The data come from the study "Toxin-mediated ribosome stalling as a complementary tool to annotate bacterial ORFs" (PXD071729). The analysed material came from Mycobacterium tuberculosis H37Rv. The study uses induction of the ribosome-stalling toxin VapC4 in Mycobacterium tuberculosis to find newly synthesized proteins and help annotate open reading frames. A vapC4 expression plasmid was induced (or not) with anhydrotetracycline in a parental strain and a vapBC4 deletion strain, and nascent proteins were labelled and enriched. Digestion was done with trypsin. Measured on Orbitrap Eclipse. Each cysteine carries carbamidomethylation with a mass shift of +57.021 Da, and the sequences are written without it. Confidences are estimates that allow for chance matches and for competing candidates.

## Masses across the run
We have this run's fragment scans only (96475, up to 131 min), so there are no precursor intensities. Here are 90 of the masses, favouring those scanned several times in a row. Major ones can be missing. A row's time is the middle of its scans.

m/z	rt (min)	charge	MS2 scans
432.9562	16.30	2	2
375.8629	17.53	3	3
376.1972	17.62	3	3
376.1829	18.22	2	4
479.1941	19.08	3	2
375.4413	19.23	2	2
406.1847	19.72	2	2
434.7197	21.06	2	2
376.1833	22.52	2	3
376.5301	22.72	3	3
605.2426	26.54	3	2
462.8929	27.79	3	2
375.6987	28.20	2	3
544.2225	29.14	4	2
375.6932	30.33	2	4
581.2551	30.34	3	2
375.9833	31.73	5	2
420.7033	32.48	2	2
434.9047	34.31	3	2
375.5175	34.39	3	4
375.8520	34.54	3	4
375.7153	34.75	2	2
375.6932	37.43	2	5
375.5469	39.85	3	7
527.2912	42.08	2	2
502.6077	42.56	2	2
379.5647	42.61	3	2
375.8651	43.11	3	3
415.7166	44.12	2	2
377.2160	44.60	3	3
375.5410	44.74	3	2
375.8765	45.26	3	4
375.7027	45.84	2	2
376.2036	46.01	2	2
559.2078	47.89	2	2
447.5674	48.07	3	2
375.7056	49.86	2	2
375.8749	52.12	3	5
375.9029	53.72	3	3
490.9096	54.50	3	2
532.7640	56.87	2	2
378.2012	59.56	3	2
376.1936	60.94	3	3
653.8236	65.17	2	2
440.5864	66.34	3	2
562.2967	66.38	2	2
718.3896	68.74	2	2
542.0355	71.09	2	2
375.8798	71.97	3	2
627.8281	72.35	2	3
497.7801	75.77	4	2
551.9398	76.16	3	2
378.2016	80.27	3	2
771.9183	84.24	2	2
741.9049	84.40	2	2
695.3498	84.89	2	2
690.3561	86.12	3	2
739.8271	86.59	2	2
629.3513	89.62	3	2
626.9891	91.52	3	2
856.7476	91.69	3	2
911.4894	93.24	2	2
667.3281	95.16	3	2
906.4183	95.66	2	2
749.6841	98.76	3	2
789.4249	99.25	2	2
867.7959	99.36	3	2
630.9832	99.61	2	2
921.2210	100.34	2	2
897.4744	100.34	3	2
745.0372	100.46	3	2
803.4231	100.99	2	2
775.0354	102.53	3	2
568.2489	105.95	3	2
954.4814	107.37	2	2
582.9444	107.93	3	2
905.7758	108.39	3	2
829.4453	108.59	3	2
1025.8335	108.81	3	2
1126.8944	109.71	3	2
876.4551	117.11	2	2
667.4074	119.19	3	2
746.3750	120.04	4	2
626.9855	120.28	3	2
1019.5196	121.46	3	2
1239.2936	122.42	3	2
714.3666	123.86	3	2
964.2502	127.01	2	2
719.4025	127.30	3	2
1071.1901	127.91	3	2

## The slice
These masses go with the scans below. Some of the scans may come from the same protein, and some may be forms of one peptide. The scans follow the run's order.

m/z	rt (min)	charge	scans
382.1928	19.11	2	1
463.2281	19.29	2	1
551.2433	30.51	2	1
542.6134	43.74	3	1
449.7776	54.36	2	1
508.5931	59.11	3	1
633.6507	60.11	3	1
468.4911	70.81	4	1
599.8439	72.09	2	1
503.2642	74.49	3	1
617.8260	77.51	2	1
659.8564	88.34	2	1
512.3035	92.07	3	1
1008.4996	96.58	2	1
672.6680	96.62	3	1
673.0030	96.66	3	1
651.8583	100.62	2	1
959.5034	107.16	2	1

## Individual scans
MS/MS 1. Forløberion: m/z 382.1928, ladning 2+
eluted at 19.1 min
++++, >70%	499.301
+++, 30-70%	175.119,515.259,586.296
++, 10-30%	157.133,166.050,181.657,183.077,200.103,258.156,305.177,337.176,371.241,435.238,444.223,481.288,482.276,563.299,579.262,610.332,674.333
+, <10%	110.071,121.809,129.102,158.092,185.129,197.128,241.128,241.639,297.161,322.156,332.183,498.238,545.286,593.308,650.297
First choice: LAAGM(ox)ER
Confidence in the match: 95%
Other candidates: none
Annotation:
157.133: a2
158.092: y1-NH3
175.119: y1
185.129: b2
444.223: y4-CH4SO
515.259: y5-CH4SO
579.262: y5
586.296: y6-CH4SO
650.297: y6

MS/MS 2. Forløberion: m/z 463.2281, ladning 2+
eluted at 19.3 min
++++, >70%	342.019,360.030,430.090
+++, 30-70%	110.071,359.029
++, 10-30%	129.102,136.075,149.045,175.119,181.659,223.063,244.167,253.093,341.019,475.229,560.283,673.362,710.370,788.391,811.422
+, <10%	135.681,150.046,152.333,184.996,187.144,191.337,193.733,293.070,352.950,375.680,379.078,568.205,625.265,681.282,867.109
First choice: HDIANAER
Confidence in the match: 99%
Other candidates: none
Annotation:
110.071: Imm-H
175.119: y1
253.093: b2
560.283: y5
673.362: y6
788.391: y7

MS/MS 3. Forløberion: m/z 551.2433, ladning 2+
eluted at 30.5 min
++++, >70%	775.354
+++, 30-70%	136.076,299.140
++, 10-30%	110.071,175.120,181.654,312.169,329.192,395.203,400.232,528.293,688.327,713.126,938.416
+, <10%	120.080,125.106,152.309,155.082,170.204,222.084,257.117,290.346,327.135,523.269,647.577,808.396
First choice: YYSCQAPGR
Confidence in the match: 99%
Other candidates: none
Annotation:
136.076: Imm-Y
155.082: internal-PG
175.120: y1
299.140: a2
312.169: y3-NH3
327.135: b2
329.192: y3
400.232: y4
528.293: y5
688.327: y6
775.354: y7
938.416: y8

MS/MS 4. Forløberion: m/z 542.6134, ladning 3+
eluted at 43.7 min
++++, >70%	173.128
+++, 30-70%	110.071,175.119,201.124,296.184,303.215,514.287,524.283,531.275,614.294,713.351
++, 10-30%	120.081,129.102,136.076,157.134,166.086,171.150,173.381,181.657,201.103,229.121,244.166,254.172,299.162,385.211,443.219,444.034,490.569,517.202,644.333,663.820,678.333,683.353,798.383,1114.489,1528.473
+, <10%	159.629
First choice: SIVVLNDSDGHADKR
Confidence in the match: 99%
Other candidates: none
Annotation:
110.071: Imm-H
173.128: a2
175.119: y1
201.124: b2
303.215: y2
443.219: y8++
614.294: y11++
663.820: y12++
683.353: y6
713.351: y13++
798.383: y7
1114.489: y10

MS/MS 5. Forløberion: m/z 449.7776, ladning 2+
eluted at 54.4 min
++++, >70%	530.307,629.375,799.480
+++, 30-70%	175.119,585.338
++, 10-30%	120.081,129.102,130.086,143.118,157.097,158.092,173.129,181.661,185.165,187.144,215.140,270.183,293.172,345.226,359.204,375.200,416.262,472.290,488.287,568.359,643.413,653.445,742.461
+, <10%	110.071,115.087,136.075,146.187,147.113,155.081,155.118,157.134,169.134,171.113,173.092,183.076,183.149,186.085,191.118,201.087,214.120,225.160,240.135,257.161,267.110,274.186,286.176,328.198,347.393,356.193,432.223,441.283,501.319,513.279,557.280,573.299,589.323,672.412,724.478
First choice: VGLVNAAVR
Confidence in the match: 99%
Other candidates: none
Annotation:
129.102: a2
143.118: internal-GL-CO
157.097: b2
158.092: y1-NH3
171.113: internal-GL
175.119: y1
214.120: internal-VN
257.161: y2-NH3
270.183: b3
274.186: y2
328.198: y3-NH3
345.226: y3
356.193: internal-VNAA
416.262: y4
513.279: y5-NH3
530.307: y5
629.375: y6
742.461: y7
799.480: y8

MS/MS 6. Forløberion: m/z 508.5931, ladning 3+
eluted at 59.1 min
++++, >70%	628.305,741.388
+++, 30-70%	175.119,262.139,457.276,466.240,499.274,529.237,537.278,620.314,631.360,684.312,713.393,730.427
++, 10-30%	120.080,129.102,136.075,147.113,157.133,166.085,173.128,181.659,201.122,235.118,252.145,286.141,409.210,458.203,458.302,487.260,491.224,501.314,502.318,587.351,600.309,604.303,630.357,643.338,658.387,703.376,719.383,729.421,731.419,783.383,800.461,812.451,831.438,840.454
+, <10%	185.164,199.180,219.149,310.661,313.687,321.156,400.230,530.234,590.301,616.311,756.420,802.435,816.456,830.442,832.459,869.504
First choice: ARDDAVLVM(ox)AGAYR
Confidence in the match: 99%
Other candidates: none
Annotation:
136.075: Imm-Y
175.119: y1
321.156: y2-NH3
458.203: b4
466.240: y4
487.260: prec-CH4SO+++
529.237: b5
537.278: y5
600.309: a6
620.314: y6-CH4SO
628.305: b6
684.312: y6
713.393: a7
719.383: y7-CH4SO
741.388: b7
783.383: y7
840.454: b8
Another precursor seems to contribute: ADVVEAAIAR, charge 2, m/z 507.78; its peaks: b3 286.141, y5 501.314, y6 630.357, y7 729.421

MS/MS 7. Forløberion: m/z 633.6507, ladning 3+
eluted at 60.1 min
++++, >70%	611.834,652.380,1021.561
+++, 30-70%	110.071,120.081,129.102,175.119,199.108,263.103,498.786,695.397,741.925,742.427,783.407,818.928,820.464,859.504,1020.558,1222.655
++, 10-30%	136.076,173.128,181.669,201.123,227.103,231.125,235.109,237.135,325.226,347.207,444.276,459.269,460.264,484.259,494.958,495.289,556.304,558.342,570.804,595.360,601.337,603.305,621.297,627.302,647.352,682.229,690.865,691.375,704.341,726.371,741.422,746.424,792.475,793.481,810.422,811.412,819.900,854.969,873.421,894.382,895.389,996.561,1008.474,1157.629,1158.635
First choice: FDAGGASAPEHSQTIAAIR
Confidence in the match: 99%
Other candidates: none
Annotation:
110.071: Imm-H
120.081: Imm-F
175.119: y1
235.109: a2
263.103: b2
498.786: y9++
611.834: y11++
647.352: y12++
690.865: y13++
783.407: y16++
810.422: y17-NH3++
818.928: y17++
859.504: y8
996.561: y9
1222.655: y11
Another precursor seems to contribute: RPLIDGPAPEPVKHPIDHVGVQR, charge 4, m/z 632.60; its peaks: y4 459.269, b5 595.360, b6 652.380, y6 695.397, b8 820.464, y9 1020.558

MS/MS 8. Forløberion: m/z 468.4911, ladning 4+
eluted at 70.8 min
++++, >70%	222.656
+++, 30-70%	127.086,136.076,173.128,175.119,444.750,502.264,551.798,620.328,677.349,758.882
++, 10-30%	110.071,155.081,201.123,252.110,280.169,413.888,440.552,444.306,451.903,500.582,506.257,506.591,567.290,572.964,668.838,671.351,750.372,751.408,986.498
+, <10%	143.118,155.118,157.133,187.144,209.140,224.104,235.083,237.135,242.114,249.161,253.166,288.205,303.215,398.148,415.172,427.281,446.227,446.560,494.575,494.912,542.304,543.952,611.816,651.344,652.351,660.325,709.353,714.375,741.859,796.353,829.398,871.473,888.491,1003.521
First choice: GPSLYNHVDSLEDLRR
Confidence in the match: 99%
Other candidates: none
Annotation:
110.071: Imm-H
127.086: a2
136.076: Imm-Y
155.081: b2
173.128: internal-SL-CO
175.119: y1
201.123: internal-SL
209.140: internal-HV-CO
222.656: y3++
224.104: b3-H2O
237.135: internal-HV
242.114: b3
252.110: internal-NH
280.169: y4++
413.888: y10+++
415.172: internal-YNH
427.281: y3-NH3
444.306: y3
444.750: y7++
451.903: y11+++
502.264: y8++
506.257: y12+++
506.591: y12+++ isotope
542.304: y4-NH3
543.952: y13+++
551.798: y9++
572.964: y14+++
611.816: y10-NH3++
620.328: y10++
668.838: y11-NH3++
671.351: y5-NH3
677.349: y11++
750.372: y12-NH3++
758.882: y12++
871.473: y7-NH3
888.491: y7
986.498: y8-NH3
1003.521: y8

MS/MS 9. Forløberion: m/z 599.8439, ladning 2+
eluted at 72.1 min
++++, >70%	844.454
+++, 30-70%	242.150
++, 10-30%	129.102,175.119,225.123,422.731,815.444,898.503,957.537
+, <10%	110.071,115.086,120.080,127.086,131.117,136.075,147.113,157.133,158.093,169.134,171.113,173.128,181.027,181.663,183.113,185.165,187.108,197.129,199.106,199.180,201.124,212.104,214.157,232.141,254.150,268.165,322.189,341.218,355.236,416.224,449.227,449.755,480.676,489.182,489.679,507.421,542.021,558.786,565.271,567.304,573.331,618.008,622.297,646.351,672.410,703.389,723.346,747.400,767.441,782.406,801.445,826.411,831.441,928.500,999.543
First choice: LQIPTGAETLR
Confidence in the match: 99%
Other candidates: none
Annotation:
158.093: y1-NH3
171.113: internal-PT-CO
175.119: y1
199.106: internal-PT
214.157: a2
225.123: b2-NH3
242.150: b2
355.236: b3
422.731: y8++
646.351: y6
747.400: y7
844.454: y8
957.537: y9

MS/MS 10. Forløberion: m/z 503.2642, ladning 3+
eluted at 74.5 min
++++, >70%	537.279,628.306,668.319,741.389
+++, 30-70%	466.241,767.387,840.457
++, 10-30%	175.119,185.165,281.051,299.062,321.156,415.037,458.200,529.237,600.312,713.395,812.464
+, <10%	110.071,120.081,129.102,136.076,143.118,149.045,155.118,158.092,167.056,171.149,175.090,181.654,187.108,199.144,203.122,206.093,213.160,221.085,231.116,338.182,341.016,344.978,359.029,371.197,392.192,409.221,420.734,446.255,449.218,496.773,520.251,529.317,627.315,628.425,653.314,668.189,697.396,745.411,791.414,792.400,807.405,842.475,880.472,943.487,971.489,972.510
Relative to scan 6, this peptide measures about 15.99 Da lighter. Recurring here: scan 6's b4, b5, b6, b7, b8, y1, y4 and y5. Shifted by that mass: that scan's y6 to 668.319, y7 to 767.387.
First choice: ARDDAVLVMAGAYR
Confidence in the match: 90%
Other candidates: none
Annotation:
136.076: Imm-Y
158.092: y1-NH3
175.119: y1
185.165: internal-VL-CO
203.122: internal-VM-CO
213.160: internal-VL
231.116: internal-VM
321.156: y2-NH3
338.182: y2
371.197: b7++
392.192: y3-NH3
409.221: y3
420.734: b8++
449.218: y4-NH3
458.200: b4
466.241: y4
520.251: y5-NH3
529.237: b5
537.279: y5
600.312: a6
628.306: b6
668.319: y6
713.395: a7
741.389: b7
767.387: y7
812.464: a8
840.457: b8
880.472: y8

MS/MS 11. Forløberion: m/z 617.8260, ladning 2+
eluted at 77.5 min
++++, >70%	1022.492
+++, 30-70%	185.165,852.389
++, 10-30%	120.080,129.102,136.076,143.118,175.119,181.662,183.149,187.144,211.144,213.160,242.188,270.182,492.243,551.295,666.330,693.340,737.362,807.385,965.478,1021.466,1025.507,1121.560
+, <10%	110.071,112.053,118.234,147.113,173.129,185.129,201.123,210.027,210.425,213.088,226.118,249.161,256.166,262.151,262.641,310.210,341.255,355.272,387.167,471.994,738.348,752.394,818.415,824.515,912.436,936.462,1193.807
First choice: IVGIDADTAFGR
Confidence in the match: 99%
Other candidates: none
Annotation:
120.080: Imm-F
175.119: y1
185.165: a2
213.160: b2
242.188: a3
270.182: b3
551.295: y5
666.330: y6
737.362: y7
852.389: y8
965.478: y9
1022.492: y10
1121.560: y11

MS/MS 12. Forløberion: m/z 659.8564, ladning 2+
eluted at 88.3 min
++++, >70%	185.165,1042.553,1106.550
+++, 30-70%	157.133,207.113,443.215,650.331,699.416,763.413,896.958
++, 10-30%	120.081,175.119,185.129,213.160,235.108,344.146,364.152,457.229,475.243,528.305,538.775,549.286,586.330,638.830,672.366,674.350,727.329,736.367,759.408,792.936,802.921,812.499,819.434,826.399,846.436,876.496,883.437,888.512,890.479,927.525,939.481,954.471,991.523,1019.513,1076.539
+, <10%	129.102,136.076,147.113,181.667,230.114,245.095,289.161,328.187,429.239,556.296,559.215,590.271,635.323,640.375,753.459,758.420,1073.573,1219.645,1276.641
First choice: VIDDIITM(ox)LNR
Confidence in the match: 99%
Other candidates: none
Annotation:
175.119: y1
185.165: a2
213.160: b2
289.161: y2
328.187: b3
344.146: internal-IDD
443.215: b4
457.229: internal-IDDI
528.305: a5
549.286: y4
556.296: b5
586.330: y5-CH4SO
650.331: y5
699.416: y6-CH4SO
763.413: y6
812.499: y7-CH4SO
876.496: y7
927.525: y8-CH4SO
991.523: y8
1042.553: y9-CH4SO
1106.550: y9
1219.645: y10
Another precursor seems to contribute: ALTSSGLASLHLVHDWNR, charge 3, m/z 659.68; its peaks: b2 185.129, y3 475.243, y4 590.271, y5 727.329, y6 826.399, y7 939.481, y8 1076.539

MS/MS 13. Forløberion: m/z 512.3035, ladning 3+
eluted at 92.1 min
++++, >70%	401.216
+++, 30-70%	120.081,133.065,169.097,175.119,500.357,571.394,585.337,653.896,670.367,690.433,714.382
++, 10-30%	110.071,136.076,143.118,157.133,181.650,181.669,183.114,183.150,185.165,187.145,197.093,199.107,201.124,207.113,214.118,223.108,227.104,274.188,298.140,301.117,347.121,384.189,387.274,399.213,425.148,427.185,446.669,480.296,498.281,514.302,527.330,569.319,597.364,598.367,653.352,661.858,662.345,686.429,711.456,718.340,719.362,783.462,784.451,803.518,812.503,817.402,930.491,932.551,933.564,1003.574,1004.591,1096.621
First choice: EVLRPLLEALPER
Confidence in the match: 99%
Other candidates: none
Annotation:
175.119: y1
201.124: a2
384.189: y3-NH3
401.216: y3
480.296: b4-H2O
514.302: y4
585.337: y5
597.364: y10++
653.896: y11++
690.433: b6-H2O
714.382: y6
803.518: b7-H2O
932.551: b8-H2O
1004.591: b9-NH3

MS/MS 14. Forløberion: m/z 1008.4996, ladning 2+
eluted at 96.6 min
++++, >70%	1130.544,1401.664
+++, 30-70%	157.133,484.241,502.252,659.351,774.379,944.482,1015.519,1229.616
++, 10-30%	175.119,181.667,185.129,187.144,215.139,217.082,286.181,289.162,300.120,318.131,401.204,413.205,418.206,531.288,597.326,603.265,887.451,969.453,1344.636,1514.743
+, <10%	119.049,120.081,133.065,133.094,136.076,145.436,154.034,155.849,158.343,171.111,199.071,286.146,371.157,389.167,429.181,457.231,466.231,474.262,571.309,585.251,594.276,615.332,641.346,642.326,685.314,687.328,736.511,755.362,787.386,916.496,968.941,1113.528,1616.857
First choice: AITDTLGDVDAGLDQIENR
Confidence in the match: 99%
Other candidates: none
Annotation:
157.133: a2
171.111: internal-LG
175.119: y1
185.129: b2
187.144: internal-IT-CO
199.071: internal-TD-H2O
215.139: internal-IT
217.082: internal-TD
286.181: b3
289.162: y2
300.120: internal-TDT-H2O
318.131: internal-TDT
401.204: b4
418.206: y3
484.241: b5-H2O
502.252: b5
531.288: y4
597.326: b6-H2O
615.332: b6
641.346: y5-H2O
642.326: y5-NH3
659.351: y5
774.379: y6
787.386: b8
887.451: y7
944.482: y8
1015.519: y9
1113.528: y10-NH3
1130.544: y10
1229.616: y11
1344.636: y12
1401.664: y13
1514.743: y14

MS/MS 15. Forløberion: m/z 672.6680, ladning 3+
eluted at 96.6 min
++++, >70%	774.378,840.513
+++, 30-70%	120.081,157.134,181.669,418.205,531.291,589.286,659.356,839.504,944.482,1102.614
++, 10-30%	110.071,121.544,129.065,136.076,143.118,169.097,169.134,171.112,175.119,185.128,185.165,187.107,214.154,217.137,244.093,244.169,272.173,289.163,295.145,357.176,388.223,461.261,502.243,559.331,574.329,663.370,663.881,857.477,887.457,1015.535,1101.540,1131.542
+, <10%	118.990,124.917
Same neutral mass as scan 14, in a different charge state and at about the same time. Shared peaks include that scan's y2, y3, y4, y5, y6, y7, y8 and y9.
First choice: AITDTLGDVDAGLDQIENR
Confidence in the match: 99%
Other candidates: none
Annotation:
157.134: a2
175.119: y1
185.128: b2
244.093: internal-DAG
289.163: y2
357.176: internal-LDQ
418.205: y3
502.243: b5
531.291: y4
659.356: y5
774.378: y6
887.457: y7
944.482: y8
1015.535: y9

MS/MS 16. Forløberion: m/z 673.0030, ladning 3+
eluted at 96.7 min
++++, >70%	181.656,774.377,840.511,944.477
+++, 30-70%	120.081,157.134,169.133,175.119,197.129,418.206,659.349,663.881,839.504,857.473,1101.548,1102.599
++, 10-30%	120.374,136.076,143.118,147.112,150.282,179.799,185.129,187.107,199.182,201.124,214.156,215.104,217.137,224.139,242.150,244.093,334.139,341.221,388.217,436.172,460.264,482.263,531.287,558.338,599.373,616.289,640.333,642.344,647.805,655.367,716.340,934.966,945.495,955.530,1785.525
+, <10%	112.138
First choice: AITDTLGDVDAGLDQIENR at M+1
Confidence in the match: 90%
Other candidates: none
Annotation:
157.134: a2
175.119: y1
185.129: b2
242.150: internal-AGL
244.093: internal-DAG
418.206: y3
531.287: y4
659.349: y5
774.377: y6
944.477: y8

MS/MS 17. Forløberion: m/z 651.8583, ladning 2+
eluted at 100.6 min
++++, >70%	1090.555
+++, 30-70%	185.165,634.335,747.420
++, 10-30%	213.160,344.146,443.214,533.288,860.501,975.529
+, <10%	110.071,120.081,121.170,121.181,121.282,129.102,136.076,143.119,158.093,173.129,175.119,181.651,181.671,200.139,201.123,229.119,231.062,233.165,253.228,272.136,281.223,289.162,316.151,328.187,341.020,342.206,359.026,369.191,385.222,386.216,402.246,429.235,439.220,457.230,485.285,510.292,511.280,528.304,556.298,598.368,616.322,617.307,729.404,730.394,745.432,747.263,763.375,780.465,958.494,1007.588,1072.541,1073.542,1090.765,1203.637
Relative to scan 12, the neutral mass is about 16.00 Da lighter. Recurring here: scan 12's b2, b3, b4, b5, y1 and y2. Moved by the same mass: scan 12's y4 to 533.288, y5 to 634.335, y6 to 747.420, y7 to 860.501, y8 to 975.529.
First choice: VIDDIITMLNR
Confidence in the match: 99%
Other candidates: none
Annotation:
158.093: y1-NH3
175.119: y1
185.165: a2
201.123: internal-ID-CO
213.160: b2
229.119: internal-ID
231.062: internal-DD
272.136: y2-NH3
289.162: y2
328.187: b3
344.146: internal-IDD
385.222: y3-NH3
402.246: y3
443.214: b4
457.230: internal-IDDI
528.304: a5
533.288: y4
556.298: b5
616.322: y5-H2O
617.307: y5-NH3
634.335: y5
729.404: y6-H2O
730.394: y6-NH3
747.420: y6
860.501: y7
975.529: y8
1072.541: y9-H2O
1090.555: y9
1203.637: y10

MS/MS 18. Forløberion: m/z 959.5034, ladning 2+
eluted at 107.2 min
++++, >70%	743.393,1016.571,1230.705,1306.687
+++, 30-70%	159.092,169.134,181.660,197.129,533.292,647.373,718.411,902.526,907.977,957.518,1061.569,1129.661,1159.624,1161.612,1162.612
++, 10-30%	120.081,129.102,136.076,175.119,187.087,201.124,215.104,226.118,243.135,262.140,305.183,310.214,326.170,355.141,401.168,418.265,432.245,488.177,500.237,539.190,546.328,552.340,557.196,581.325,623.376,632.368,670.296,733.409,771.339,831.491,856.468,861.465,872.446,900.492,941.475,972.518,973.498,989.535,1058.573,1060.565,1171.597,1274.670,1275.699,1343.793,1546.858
First choice: EGWDSLTINALATQLGTK
Confidence in the match: 99%
Other candidates: none
Annotation:
129.102: y1-H2O
159.092: Imm-W
305.183: y3
355.141: b3-H2O
418.265: y4
488.177: b4
546.328: y5
557.196: b5-H2O
647.373: y6
718.411: y7
771.339: b7-H2O
831.491: y8
902.526: y9
1016.571: y10
1129.661: y11
1230.705: y12
1343.793: y13
Another precursor seems to contribute: LEPVIAAESGFSVTEAITAQQTVTGIDK, charge 3, m/z 959.17; its peaks: b2 243.135, y2 262.140, y4 432.245, y5 533.292, b5 552.340, b6 623.376, y7 733.409, y8 861.465, y10 1060.565, y11 1161.612

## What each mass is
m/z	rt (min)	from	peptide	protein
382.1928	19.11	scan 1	LAAGM(ox)ER	Rv0681
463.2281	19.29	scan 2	HDIANAER	mmpL11
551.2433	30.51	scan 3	YYSCQAPGR	mmpL11
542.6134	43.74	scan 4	SIVVLNDSDGHADKR	Conserved protein (P96217)
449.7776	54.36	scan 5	VGLVNAAVR	sigF
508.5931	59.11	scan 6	ARDDAVLVM(ox)AGAYR	Rv0681
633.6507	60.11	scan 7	FDAGGASAPEHSQTIAAIR	mmpL11
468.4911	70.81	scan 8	GPSLYNHVDSLEDLRR	Rv0681
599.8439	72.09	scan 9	LQIPTGAETLR	mmpL11
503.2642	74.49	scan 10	ARDDAVLVMAGAYR	Rv0681
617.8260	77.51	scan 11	IVGIDADTAFGR	Conserved protein (P96217)
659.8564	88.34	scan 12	VIDDIITM(ox)LNR	Rv0681
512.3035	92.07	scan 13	EVLRPLLEALPER	sigF
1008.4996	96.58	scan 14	AITDTLGDVDAGLDQIENR	sigF
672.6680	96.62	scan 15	AITDTLGDVDAGLDQIENR	sigF
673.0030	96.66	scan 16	AITDTLGDVDAGLDQIENR at M+1	sigF
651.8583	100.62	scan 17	VIDDIITMLNR	Rv0681
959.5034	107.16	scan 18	EGWDSLTINALATQLGTK	Rv0681

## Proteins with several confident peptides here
- Scans 1, 6, 8, 10, 12, 17 and 18: 5 peptides of Uncharacterized HTH-type transcriptional regulator Rv0681 (Rv0681, O53789). These scans cover residues 45-78, 84-94, 100-113 and 202-208 of its 218 residues.
- Scans 2, 3, 7 and 9: 4 peptides of Heme uptake protein MmpL11 (mmpL11, P9WJT9). These scans cover residues 176-183, 431-449, 857-867 and 907-915 of its 966 residues.
- Scans 4 and 11: 2 peptides of Conserved protein (Rv3860, P96217). These scans cover residues 167-178 and 307-321 of its 390 residues.
- Scans 5, 13, 14, 15 and 16: 3 peptides of RNA polymerase sigma factor SigF (sigF, P9WGI3). These scans cover residues 74-82 and 185-216 of its 261 residues.